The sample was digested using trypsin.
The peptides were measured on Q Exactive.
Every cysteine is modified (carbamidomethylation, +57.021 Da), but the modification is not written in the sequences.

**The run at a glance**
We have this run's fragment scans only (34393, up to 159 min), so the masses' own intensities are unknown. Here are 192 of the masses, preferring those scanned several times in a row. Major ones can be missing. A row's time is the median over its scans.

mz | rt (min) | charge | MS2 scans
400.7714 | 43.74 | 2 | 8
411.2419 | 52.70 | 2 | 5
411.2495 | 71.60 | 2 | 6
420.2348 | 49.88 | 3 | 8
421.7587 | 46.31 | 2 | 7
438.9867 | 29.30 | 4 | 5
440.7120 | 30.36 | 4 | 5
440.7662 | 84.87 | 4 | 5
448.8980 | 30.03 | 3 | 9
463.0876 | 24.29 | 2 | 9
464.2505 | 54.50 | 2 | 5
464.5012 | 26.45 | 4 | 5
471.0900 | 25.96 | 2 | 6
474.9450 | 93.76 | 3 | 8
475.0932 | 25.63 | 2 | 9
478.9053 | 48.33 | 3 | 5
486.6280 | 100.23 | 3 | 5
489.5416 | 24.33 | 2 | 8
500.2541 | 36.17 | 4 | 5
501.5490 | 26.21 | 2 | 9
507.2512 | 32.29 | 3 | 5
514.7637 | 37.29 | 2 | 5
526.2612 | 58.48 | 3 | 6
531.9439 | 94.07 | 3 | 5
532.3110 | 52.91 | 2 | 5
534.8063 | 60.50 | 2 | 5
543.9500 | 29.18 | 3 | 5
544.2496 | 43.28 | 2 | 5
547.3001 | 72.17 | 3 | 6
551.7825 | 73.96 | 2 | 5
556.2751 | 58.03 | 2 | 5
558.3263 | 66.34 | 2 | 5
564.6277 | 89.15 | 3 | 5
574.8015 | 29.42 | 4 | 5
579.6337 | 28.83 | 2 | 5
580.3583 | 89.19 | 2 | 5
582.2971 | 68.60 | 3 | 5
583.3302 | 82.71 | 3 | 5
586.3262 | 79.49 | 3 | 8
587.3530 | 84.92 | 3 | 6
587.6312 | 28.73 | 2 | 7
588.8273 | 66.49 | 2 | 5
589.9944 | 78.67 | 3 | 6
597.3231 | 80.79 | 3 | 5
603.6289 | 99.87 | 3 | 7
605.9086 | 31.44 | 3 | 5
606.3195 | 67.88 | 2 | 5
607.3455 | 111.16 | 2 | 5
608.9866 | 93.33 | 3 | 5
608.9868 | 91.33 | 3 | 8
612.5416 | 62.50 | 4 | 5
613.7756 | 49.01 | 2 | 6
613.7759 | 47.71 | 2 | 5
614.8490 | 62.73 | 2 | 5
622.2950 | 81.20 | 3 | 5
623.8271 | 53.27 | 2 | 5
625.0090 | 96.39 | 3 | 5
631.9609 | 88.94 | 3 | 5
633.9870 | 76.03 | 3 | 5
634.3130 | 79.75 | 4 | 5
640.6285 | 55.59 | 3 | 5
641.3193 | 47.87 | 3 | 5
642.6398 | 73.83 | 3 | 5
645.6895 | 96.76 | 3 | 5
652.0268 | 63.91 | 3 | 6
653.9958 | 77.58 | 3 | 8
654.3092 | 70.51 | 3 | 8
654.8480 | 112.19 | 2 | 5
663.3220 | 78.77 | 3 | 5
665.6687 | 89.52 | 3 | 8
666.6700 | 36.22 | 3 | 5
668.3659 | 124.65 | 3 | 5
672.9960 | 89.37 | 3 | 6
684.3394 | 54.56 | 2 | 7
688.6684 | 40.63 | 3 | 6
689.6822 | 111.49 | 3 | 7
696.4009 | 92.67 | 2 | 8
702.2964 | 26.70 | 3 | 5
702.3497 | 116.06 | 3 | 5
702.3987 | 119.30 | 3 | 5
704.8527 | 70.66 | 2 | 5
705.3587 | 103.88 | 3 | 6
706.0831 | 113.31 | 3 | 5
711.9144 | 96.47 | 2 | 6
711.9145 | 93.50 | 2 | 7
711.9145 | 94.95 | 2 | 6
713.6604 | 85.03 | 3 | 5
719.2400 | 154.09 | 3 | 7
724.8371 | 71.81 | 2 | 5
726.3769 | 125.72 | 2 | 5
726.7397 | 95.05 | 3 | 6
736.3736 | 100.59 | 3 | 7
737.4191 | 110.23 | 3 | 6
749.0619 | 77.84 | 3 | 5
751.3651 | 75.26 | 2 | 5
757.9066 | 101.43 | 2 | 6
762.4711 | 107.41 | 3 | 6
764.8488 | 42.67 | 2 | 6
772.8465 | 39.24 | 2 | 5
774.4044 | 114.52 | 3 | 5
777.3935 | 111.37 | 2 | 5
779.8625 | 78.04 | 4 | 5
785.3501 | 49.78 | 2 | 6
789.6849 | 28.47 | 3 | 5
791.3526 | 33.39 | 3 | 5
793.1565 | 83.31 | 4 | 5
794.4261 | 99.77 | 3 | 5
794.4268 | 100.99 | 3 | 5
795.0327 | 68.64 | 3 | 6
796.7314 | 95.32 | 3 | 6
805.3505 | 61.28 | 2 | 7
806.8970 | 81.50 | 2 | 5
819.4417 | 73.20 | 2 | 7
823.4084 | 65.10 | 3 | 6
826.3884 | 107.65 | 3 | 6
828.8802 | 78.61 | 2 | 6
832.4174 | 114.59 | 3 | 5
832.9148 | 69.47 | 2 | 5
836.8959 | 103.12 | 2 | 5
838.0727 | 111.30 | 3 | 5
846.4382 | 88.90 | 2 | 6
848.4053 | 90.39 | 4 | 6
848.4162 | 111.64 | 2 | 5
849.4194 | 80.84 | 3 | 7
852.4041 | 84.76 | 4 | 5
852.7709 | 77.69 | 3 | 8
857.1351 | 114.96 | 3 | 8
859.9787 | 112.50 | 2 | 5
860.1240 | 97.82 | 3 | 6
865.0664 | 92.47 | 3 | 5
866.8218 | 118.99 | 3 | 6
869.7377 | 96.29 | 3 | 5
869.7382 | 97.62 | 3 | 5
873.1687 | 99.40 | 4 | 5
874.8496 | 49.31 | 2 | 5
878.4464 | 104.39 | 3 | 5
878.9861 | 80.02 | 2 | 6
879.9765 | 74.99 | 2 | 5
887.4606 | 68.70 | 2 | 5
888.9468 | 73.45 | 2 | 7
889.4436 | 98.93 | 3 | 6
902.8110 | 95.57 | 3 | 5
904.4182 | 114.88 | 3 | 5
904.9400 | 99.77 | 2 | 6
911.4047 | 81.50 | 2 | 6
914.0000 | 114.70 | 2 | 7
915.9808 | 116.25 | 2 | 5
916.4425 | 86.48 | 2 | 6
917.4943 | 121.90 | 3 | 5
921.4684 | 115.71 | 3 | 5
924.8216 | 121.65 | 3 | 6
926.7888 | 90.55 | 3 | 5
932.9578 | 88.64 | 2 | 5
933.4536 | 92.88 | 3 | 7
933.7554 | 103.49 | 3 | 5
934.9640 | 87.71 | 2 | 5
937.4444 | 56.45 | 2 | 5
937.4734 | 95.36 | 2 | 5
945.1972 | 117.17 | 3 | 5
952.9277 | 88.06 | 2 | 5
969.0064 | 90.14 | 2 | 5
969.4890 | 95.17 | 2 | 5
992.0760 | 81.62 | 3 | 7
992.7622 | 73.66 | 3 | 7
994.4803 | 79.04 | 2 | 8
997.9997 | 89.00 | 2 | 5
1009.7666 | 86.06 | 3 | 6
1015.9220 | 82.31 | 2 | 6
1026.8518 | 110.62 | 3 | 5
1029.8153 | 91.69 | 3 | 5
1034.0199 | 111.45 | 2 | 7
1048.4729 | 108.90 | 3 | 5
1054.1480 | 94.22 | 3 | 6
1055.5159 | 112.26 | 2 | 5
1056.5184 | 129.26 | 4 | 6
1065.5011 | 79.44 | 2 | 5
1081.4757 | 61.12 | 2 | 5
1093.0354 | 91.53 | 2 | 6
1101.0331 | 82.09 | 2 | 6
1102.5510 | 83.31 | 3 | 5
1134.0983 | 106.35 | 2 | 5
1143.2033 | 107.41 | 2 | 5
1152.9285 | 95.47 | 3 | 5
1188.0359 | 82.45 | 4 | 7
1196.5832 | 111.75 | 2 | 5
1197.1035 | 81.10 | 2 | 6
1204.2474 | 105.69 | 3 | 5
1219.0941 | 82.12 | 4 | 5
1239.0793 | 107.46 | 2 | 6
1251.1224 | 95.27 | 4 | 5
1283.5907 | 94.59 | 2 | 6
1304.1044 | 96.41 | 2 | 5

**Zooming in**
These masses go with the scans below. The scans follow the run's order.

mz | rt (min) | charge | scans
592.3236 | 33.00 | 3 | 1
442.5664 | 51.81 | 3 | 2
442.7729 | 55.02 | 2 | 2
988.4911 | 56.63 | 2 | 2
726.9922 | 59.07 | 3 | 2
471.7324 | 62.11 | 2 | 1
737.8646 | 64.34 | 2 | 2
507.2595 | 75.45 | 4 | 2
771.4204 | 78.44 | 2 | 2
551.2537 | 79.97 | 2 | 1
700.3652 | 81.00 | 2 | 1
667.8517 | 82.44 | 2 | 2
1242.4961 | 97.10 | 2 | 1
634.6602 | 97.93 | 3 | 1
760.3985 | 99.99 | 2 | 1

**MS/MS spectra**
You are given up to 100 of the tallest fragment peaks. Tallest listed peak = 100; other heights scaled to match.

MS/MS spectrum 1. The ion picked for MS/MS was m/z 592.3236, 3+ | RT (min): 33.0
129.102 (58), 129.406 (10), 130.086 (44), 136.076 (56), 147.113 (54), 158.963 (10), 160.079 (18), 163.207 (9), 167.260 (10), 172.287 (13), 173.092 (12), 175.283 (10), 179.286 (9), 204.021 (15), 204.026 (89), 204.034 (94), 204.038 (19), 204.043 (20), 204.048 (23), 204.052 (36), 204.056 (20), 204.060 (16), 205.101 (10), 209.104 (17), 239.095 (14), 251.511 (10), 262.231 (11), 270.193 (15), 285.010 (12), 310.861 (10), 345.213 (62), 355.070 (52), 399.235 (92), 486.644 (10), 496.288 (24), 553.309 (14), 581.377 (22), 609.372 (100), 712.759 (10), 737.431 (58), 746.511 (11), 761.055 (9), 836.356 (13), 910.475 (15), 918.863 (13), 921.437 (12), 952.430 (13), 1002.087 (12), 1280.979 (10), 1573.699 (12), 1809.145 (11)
Annotation:
b5 609.372
b3 399.235
y3 345.213
b6 737.431
y1-H2O 129.102
y1 147.113
y1-NH3 130.086
b4 496.288
a5 581.377
y8 910.475
b2 270.193
y5 553.309
Candidate: RLEPLQQTQQHAPTK [0.99]

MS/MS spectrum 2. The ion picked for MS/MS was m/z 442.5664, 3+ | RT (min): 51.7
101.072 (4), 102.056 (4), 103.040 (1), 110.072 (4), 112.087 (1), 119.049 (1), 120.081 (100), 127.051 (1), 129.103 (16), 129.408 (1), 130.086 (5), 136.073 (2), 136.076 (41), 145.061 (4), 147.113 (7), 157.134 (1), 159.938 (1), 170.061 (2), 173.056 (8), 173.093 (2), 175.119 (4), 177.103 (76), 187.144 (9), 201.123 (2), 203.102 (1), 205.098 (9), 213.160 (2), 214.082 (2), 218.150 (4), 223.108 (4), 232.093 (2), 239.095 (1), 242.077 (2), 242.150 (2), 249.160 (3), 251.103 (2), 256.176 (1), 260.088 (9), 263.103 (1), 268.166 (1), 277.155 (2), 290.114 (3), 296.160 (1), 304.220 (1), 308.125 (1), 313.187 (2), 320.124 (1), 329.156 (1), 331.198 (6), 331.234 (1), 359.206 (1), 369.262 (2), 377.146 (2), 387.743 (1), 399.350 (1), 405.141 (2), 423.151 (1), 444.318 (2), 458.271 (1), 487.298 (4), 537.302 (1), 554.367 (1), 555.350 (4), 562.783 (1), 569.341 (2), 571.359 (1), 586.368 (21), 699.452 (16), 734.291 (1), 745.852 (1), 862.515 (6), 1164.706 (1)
Annotation:
Imm-F 120.081
a2 177.103
Imm-Y 136.076
y5 586.368
y6 699.452
y1-H2O 129.103
internal DGS 260.088
b2 205.098
internal DG 173.056
y1 147.113
y7 862.515
y3 331.198
y1-NH3 130.086
y4 487.298
internal SY-CO 223.108
internal GS 145.061
internal GSY-H2O 290.114
internal YL-CO 249.160
internal SY 251.103
internal DGS-H2O 242.077
internal YL 277.155
y3-H2O 313.187
internal LV 213.160
internal LVR 369.262
y5-NH3 569.341
b4 377.146
internal DGSY 423.151
internal GSY 308.125
internal VR 256.176
Imm-R-NH3 112.087
b3 320.124
internal GS-H2O 127.051
internal FD 263.103
Candidate: GFDGSYLVRPSK [0.99]

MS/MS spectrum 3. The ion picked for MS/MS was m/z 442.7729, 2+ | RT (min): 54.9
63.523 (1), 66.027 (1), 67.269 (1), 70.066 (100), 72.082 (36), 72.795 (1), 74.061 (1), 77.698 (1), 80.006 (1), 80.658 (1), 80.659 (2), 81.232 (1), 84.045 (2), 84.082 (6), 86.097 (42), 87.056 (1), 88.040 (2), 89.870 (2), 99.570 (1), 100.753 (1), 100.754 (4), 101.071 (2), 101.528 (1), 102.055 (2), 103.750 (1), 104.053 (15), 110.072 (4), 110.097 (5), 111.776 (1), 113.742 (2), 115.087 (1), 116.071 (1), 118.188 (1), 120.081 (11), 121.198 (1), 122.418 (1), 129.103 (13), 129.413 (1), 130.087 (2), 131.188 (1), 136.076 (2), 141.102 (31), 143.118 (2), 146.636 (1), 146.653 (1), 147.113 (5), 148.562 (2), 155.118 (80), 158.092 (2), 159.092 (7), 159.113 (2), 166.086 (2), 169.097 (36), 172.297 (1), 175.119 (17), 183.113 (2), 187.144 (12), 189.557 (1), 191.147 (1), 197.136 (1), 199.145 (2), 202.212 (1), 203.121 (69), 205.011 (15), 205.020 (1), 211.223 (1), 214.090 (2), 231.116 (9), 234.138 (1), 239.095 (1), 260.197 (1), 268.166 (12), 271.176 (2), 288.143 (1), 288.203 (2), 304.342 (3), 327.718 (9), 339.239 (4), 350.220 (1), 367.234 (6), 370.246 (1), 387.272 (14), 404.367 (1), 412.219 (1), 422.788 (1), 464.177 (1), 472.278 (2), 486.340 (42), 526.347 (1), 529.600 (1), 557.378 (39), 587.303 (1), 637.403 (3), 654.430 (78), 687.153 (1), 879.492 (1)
Annotation:
Imm-P 70.066
y6 654.430
a2 203.121
Imm-L/I 86.097
y4 486.340
y5 557.378
internal PA 169.097
Imm-V 72.082
internal PA-CO 141.102
y1 175.119
Imm-M 104.053
y3 387.272
internal PAV 268.166
y6++ 327.718
b2 231.116
internal PAVV 367.234
y6-NH3 637.403
y1-NH3 158.092
y2 288.203
y2-NH3 271.176
internal VV 199.145
y3-NH3 370.246
Candidate: VMPAVVIR [0.99]

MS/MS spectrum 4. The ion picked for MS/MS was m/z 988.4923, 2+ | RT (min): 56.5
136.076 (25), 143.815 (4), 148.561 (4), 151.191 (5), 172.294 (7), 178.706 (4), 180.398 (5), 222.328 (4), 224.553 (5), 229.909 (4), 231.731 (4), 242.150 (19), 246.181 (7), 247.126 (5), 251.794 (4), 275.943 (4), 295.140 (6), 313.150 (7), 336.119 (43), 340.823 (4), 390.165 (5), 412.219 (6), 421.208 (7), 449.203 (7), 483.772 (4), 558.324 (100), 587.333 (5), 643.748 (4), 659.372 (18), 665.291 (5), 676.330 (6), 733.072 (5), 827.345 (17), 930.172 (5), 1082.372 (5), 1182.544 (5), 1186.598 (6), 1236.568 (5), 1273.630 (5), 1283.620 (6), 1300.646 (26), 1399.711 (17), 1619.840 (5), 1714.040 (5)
Annotation:
y5 558.324
b3 336.119
y12 1300.646
Imm-Y 136.076
internal LQ 242.150
y6 659.372
y13 1399.711
b4 449.203
internal PSQ 313.150
a4 421.208
y2 246.181
y11 1186.598
internal PSQ-H2O 295.140
internal PSQV 412.219
y12-NH3 1283.620
b6 676.330
Candidate: YGDLQVNNGNELTPSQVK [0.90]

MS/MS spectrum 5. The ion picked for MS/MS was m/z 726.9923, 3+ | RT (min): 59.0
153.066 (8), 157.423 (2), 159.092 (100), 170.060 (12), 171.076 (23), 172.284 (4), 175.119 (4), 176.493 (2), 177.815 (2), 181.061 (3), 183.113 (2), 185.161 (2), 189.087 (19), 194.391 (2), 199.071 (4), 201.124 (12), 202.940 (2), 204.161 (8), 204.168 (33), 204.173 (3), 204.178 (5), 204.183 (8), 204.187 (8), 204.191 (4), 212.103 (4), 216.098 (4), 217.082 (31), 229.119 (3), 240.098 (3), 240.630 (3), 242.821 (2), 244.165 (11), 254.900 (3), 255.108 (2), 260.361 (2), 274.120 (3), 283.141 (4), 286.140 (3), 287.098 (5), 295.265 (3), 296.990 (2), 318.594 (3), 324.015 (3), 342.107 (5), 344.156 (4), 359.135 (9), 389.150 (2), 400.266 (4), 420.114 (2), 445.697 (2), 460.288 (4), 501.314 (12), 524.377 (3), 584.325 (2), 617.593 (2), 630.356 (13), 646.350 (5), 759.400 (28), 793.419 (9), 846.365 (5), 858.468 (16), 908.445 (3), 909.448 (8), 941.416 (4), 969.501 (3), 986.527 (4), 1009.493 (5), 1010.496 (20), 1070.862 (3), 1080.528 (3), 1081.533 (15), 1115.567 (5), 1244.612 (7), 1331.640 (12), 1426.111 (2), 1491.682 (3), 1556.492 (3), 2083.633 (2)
Annotation:
Imm-W 159.092
b2 217.082
y6 759.400
a2 189.087
y7 858.468
y5 630.356
y11 1331.640
y4 501.314
internal DL-CO 201.124
y2 244.165
internal DWG 359.135
y10 1244.612
y9 1115.567
y3 400.266
b2-H2O 199.071
y8 986.527
y8-NH3 969.501
y12 1491.682
internal LC 274.120
internal DL 229.119
internal GDL 286.140
internal DLC 389.150
Candidate: TDWGDLCSEEQVEETRPK [0.99]

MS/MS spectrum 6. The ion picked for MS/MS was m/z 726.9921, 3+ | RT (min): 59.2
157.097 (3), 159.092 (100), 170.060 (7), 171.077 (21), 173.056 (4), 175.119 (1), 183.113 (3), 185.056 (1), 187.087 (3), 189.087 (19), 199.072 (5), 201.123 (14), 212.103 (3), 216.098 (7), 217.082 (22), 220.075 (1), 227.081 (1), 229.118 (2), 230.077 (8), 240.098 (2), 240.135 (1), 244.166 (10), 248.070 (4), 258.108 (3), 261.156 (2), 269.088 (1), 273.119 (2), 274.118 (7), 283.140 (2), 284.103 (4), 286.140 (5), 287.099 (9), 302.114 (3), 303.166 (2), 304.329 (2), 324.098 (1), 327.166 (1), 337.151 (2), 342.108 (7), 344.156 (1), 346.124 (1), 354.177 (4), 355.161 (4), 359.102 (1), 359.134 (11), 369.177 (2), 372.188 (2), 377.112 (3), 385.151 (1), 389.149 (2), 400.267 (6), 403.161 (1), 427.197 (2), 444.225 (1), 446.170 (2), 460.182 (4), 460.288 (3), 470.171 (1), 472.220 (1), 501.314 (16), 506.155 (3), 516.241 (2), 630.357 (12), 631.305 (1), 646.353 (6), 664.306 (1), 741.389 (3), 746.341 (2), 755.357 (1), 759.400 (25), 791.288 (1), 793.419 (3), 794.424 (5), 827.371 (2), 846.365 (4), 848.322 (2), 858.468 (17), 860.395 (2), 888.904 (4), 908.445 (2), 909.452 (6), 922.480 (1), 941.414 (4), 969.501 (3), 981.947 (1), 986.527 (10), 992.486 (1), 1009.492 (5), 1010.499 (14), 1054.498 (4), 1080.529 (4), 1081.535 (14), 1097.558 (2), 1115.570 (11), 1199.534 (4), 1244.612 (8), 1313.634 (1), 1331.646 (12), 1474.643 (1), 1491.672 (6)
The same precursor as scan 5 and at about the same time. Shared peaks include scan 5's y5, y6, y7, y8, y9, y10, y11 and y12.
Annotation:
Imm-W 159.092
y6 759.400
b2 217.082
a2 189.087
y7 858.468
y4 501.314
internal DL-CO 201.123
y11 1331.646
y5 630.357
internal DWG 359.134
y9 1115.570
y8 986.527
y2 244.166
y10 1244.612
internal DW-CO 274.118
y12 1491.672
y3 400.267
b2-H2O 199.072
internal GDL 286.140
internal GD 173.056
internal CS 248.070
b4 460.182
y15++ 888.904
y8-NH3 969.501
y6-H2O 741.389
internal CSEE 506.155
internal DW 302.114
internal CSE 377.112
internal EQ 258.108
internal EQ-H2O 240.098
y9-H2O 1097.558
internal GDLC 446.170
b7 848.322
internal DL 229.118
internal EETR 516.241
y14++ 860.395
y12++ 746.341
internal DLC 389.149
b3-H2O 385.151
internal WGDL 472.220
internal CSE-H2O 359.102
b3 403.161
y16++ 981.947
internal CS-CO 220.075
internal SEE 346.124
y12-NH3 1474.643
y11-H2O 1313.634
Candidate: TDWGDLCSEEQVEETRPK [0.99]

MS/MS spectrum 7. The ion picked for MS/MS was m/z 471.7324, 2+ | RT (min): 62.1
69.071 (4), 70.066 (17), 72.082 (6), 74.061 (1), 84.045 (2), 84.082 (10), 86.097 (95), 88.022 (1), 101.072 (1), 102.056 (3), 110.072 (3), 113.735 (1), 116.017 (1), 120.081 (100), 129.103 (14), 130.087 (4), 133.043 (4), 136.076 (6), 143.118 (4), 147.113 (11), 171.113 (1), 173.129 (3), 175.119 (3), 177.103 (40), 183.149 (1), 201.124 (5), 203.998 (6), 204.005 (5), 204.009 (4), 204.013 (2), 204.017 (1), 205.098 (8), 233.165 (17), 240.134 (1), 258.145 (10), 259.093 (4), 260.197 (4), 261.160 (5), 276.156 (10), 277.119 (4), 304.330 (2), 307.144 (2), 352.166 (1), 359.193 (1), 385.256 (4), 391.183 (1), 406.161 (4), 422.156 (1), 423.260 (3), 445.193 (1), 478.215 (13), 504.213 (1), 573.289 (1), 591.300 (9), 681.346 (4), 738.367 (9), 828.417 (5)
Annotation:
Imm-F 120.081
Imm-L/I 86.097
a2 177.103
internal FL-CO 233.165
y1-H2O 129.103
y4 478.215
y1 147.113
y2 276.156
Imm-K-NH3 84.082
y2-H2O 258.145
y6 738.367
y5 591.300
b2 205.098
internal FL 261.160
internal LS 201.124
y1-NH3 130.087
internal LS-CO 173.129
Imm-E 102.056
Imm-E-H2O 84.045
b3 352.166
y3 391.183
y5-H2O 573.289
internal LSDE 445.193
Candidate: GFFLSDEK [0.99]

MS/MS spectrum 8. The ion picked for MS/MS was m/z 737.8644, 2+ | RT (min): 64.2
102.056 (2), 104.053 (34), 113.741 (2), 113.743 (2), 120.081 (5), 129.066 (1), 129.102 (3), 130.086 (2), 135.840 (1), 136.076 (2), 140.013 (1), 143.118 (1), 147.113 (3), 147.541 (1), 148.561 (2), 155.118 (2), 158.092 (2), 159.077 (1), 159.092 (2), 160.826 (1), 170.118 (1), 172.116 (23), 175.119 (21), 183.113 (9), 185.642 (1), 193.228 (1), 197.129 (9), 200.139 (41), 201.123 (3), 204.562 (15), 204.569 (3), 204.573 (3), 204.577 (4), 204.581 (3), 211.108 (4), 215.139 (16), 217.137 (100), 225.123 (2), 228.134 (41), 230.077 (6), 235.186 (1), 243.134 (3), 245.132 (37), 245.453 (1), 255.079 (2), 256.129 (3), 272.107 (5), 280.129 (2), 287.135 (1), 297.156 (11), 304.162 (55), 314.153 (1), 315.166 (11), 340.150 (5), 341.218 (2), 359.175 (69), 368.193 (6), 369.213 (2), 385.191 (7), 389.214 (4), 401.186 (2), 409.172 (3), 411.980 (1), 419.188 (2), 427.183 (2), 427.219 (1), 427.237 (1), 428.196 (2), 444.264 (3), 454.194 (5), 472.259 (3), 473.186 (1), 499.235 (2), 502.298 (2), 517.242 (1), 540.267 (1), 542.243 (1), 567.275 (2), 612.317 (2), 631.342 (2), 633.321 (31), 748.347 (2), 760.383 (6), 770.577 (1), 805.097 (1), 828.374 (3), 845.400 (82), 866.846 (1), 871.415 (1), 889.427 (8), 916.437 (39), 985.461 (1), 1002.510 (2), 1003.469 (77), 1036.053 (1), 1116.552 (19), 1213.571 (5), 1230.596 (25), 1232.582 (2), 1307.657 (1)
Annotation:
a2 217.137
y7 845.400
y9 1003.469
b3 359.175
y2 304.162
internal IN-CO 200.139
internal IN 228.134
y8 916.437
b2 245.132
Imm-M 104.053
y5 633.321
y11 1230.596
y1 175.119
y10 1116.552
internal TI 215.139
internal NLS-H2O 297.156
internal NLS 315.166
internal LS-H2O 183.113
internal TI-H2O 197.129
y11-NH3 1213.571
b4 472.259
a4 444.264
y7-NH3 828.374
internal SAP 256.129
internal LS 201.123
internal INL 341.218
b6-H2O 612.317
y6 748.347
Imm-E 102.056
internal LSAP 369.213
y3 419.188
y1-NH3 158.092
internal PDTID 542.243
y9-H2O 985.461
internal PDTI 427.219
internal SA 159.077
y2-NH3 287.135
Candidate: MINLSAPDTIDER [0.99]

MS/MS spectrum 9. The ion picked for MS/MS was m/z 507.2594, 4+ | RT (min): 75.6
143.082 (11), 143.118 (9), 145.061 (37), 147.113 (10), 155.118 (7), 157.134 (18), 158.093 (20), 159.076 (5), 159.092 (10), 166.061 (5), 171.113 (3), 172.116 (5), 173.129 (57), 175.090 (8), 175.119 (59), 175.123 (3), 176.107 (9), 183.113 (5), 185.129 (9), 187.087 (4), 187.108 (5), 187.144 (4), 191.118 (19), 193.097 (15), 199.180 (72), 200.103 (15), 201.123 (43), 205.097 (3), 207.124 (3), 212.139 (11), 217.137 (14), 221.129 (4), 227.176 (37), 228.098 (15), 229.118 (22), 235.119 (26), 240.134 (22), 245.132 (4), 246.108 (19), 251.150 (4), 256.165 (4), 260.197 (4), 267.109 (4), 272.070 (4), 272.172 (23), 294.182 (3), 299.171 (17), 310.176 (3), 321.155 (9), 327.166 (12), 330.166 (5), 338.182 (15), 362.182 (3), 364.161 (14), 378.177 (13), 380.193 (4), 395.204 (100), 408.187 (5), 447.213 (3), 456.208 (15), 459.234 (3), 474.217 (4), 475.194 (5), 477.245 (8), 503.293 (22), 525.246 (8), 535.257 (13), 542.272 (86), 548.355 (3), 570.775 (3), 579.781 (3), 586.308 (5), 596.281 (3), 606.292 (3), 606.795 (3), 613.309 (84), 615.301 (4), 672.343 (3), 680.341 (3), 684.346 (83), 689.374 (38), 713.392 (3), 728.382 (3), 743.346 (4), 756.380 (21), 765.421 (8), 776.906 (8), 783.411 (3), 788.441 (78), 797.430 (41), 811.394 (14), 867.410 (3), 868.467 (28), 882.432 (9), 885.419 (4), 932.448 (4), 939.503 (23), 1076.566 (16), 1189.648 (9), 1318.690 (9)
Annotation:
y3 395.204
y4 542.272
y5 613.309
y6 684.346
y1 175.119
internal TV-CO 173.129
internal TV 201.123
y7 797.430
b2 145.061
y8 868.467
internal PH 235.119
y9 939.503
internal VE 229.118
y1-NH3 158.093
b3 246.108
internal AL-CO 157.134
y10 1076.566
b5-H2O 456.208
y2 338.182
b3-H2O 228.098
internal EPH 364.161
b10-H2O++ 535.257
y3-NH3 378.177
b4-H2O 327.166
internal AA 143.082
y12 1318.690
y2-NH3 321.155
y11 1189.648
internal AL 185.129
y4-NH3 525.246
internal PHEL 477.245
y14++ 776.906
internal GT 159.076
internal TV-H2O 183.113
internal TVE 330.166
internal HE 267.109
internal HEL 380.193
b12++ 615.301
internal AAL 256.165
b9-H2O 932.448
internal LH 251.150
b5 474.217
y5-NH3 596.281
y13++ 728.382
b11-H2O++ 570.775
b12-H2O++ M+1 606.795
internal HEL-H2O 362.182
b12-H2O++ 606.292
internal PH-CO 207.124
internal FG 205.097
b11++ 579.781
Candidate: SGTVEPHELHAALAAFGYR [0.99]

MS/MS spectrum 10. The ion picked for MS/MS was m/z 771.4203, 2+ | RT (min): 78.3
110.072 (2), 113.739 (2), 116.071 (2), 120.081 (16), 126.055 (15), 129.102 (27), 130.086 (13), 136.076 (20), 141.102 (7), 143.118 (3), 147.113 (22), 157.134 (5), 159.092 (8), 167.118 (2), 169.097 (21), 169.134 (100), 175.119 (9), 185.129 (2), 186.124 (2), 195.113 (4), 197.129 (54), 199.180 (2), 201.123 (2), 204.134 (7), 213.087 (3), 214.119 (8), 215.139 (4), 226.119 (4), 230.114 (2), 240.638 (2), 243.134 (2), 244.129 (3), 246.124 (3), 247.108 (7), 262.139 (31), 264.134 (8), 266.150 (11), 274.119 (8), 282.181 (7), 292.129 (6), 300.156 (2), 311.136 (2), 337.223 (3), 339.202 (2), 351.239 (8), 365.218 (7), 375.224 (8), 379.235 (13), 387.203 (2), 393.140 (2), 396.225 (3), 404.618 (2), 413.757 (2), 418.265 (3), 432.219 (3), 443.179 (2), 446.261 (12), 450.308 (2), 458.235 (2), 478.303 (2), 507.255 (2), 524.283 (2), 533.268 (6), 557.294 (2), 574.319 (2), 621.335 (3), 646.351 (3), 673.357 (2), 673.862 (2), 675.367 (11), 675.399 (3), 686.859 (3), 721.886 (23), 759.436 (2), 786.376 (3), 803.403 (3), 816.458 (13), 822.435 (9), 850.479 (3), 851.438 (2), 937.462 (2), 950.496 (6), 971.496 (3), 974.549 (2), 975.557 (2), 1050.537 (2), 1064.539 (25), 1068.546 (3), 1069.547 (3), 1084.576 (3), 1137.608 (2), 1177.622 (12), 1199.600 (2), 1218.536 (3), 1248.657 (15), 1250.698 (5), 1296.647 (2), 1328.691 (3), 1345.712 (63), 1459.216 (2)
Annotation:
a2 169.134
y12 1345.712
b2 197.129
y2 262.139
y1-H2O 129.102
y9 1064.539
y13++ 721.886
y1 147.113
internal PA 169.097
Imm-F 120.081
y11 1248.657
y1-NH3 130.086
internal PPAI 379.235
y10 1177.622
y4 446.261
internal PPA 266.150
y6 675.367
y7 822.435
y3 375.224
internal PA-CO 141.102
b4 365.218
internal PAI 282.181
y8 950.496
internal AI-CO 157.134
internal PP 195.113
internal PPAINQ 621.335
a4 337.223
internal PAIN 396.225
y12-NH3 1328.691
y2-H2O 244.129
y5-NH3 557.294
a5 450.308
y12++ M+1 673.862
internal AI 185.129
internal TQ 230.114
y5 574.319
internal PP-CO 167.118
internal ALD 300.156
internal PAINQ 524.283
y12++ 673.357
b5 478.303
Candidate: VPPAINQFTQALDK [0.99]

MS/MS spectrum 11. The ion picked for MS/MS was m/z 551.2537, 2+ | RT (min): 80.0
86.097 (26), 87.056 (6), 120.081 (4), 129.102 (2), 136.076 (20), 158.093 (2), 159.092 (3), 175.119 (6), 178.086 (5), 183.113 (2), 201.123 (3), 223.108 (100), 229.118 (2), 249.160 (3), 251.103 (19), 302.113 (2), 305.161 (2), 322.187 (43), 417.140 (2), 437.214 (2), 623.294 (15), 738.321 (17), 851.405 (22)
Annotation:
a2 223.108
y2 322.187
Imm-L/I 86.097
y6 851.405
Imm-Y 136.076
b2 251.103
y5 738.321
y4 623.294
y1 175.119
Imm-F 120.081
Imm-W 159.092
internal LD-CO 201.123
internal LD 229.118
y2-NH3 305.161
y1-NH3 158.093
internal DWD 417.140
y3 437.214
internal DW 302.113
Candidate: SYLDWDFR [0.99]

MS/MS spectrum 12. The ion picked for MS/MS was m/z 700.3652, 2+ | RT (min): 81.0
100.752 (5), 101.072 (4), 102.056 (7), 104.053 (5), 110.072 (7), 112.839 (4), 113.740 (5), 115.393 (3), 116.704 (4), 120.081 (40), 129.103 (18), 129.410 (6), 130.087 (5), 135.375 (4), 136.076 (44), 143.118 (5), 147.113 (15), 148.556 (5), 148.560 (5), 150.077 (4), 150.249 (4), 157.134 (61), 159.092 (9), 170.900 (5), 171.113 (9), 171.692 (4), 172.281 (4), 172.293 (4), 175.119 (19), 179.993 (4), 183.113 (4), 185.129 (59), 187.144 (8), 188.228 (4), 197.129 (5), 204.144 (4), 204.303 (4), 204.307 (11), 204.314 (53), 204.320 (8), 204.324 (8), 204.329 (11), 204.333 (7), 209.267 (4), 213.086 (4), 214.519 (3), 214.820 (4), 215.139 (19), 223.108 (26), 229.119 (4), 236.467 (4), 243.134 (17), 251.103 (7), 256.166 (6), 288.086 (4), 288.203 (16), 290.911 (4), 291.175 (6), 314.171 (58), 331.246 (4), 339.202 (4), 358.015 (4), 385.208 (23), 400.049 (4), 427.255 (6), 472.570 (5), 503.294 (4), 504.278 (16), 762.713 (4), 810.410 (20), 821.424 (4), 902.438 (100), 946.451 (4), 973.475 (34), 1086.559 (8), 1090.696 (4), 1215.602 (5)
Annotation:
y7 902.438
a2 157.134
b2 185.129
b3 314.171
y8 973.475
y1 175.119
internal IE-CO 215.139
internal IE 243.134
y4 504.278
y2 288.203
Imm-W 159.092
y9 1086.559
Imm-E 102.056
b4 427.255
y10 1215.602
Candidate: AIELAPWDSELR [0.99]

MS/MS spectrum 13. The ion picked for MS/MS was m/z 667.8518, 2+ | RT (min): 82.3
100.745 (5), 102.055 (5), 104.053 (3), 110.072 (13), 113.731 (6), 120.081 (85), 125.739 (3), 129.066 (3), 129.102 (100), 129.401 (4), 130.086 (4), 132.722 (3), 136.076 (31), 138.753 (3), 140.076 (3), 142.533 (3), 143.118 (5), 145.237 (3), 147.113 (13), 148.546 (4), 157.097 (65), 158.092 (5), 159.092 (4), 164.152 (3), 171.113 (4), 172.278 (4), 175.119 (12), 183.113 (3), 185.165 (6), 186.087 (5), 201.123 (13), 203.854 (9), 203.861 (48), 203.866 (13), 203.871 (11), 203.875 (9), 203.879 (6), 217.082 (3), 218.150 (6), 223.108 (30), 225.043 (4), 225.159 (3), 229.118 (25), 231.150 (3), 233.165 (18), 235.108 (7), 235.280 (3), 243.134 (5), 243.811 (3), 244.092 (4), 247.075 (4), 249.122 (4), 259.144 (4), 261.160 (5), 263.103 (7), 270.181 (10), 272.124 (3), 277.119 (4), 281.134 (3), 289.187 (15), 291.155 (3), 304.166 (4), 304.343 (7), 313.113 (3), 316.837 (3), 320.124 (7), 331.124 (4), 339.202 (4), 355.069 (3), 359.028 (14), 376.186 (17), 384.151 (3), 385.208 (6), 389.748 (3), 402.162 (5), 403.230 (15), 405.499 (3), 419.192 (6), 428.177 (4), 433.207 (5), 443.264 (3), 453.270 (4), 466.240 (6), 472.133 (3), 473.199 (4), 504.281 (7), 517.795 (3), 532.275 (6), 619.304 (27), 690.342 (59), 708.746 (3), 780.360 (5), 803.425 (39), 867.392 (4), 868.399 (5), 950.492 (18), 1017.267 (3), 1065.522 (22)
Annotation:
a2 129.102
Imm-F 120.081
b2 157.097
y7 690.342
b8 803.425
y6 619.304
internal LD 229.118
y10 1065.522
internal FL-CO 233.165
y9 950.492
internal LDF 376.186
y3 289.187
y4 403.230
y1 147.113
y2-NH3 201.123
b3 270.181
internal DF-CO 235.108
internal DF 263.103
a5 504.281
b5 532.275
y2 218.150
b4 385.208
internal NA-CO 158.092
internal ASEN 402.162
Imm-E 102.055
internal NA 186.087
internal FL 261.160
y1-NH3 130.086
internal EN 244.092
internal SEN 331.124
internal SE 217.082
internal SEN-H2O 313.113
Candidate: GVLDFLASENAAK [0.99]

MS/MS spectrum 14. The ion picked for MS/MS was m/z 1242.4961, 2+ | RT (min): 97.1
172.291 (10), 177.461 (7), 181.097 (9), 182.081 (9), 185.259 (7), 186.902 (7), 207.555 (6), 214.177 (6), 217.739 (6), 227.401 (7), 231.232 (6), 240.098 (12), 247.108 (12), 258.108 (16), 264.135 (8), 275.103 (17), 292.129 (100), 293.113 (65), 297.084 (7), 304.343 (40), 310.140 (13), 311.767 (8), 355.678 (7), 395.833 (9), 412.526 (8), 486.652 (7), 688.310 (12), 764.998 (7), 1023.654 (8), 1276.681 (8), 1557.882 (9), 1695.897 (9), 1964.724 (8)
Annotation: no ion series assigned
Candidate: no confident match

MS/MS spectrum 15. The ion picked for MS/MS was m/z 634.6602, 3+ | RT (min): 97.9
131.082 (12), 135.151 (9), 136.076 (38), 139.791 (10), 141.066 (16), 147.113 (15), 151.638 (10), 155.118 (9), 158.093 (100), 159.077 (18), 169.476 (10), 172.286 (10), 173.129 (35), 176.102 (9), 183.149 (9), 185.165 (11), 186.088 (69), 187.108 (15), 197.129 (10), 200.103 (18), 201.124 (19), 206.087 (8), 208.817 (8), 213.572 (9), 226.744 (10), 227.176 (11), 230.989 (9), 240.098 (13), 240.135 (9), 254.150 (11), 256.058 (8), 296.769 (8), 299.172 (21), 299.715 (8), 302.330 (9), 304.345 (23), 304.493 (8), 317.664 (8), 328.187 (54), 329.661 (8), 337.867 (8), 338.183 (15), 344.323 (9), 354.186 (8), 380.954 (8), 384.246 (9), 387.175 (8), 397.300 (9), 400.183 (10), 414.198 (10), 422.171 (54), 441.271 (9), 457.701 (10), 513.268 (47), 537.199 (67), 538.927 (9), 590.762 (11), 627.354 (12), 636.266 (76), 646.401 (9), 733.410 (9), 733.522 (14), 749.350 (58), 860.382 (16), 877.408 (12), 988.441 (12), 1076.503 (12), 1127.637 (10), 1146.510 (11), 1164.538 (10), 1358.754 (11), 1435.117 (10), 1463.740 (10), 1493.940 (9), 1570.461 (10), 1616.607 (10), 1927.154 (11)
Annotation:
a2 158.093
y5 636.266
b2 186.088
y4 537.199
y6 749.350
y3 422.171
internal IDV 328.187
b5 513.268
internal LS-CO 173.129
b3 299.172
internal LS 201.124
internal SA 159.077
internal AQ 200.103
internal SA-H2O 141.066
y7-NH3 860.382
y1 147.113
internal SA-CO 131.082
y8-NH3 988.441
y7 877.408
y9 1076.503
internal IL 227.176
y10-NH3 1146.510
b4 414.198
internal IDVI 441.271
Candidate: NAIDVILSAQQLVDCDK [0.99]

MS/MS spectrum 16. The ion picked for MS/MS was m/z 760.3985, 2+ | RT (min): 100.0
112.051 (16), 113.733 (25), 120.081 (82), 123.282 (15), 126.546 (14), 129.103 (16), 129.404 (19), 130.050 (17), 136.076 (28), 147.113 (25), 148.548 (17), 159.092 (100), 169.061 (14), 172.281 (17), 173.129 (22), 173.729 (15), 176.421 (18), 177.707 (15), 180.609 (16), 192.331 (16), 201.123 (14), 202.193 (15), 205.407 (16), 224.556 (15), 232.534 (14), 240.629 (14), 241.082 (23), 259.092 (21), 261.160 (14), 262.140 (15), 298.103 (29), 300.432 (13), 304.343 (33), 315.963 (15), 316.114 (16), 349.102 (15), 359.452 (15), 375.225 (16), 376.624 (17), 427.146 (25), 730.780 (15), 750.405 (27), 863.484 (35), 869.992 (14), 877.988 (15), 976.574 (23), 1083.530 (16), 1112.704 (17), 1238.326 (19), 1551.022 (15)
Annotation:
Imm-F 120.081
y7 863.484
b3-H2O 298.103
y6 750.405
y1 147.113
b4-H2O 427.146
y8 976.574
y3 375.225
y1-H2O 129.103
b3 316.114
y2 262.140
b2-H2O 169.061
Candidate: EGEEVLLFEVLDK [0.99]

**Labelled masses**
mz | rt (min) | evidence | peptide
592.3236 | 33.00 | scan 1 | RLEPLQQTQQHAPTK
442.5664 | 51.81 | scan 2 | GFDGSYLVRPSK
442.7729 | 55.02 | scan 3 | VMPAVVIR
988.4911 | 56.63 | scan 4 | YGDLQVNNGNELTPSQVK
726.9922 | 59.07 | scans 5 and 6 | TDWGDLCSEEQVEETRPK
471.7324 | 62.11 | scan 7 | GFFLSDEK
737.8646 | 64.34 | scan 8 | MINLSAPDTIDER
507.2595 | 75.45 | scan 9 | SGTVEPHELHAALAAFGYR
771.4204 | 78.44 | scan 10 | VPPAINQFTQALDK
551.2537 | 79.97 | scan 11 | SYLDWDFR
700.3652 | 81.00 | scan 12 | AIELAPWDSELR
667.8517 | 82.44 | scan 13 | GVLDFLASENAAK
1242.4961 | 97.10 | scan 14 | unknown
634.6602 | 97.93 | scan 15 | NAIDVILSAQQLVDCDK
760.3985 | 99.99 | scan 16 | EGEEVLLFEVLDK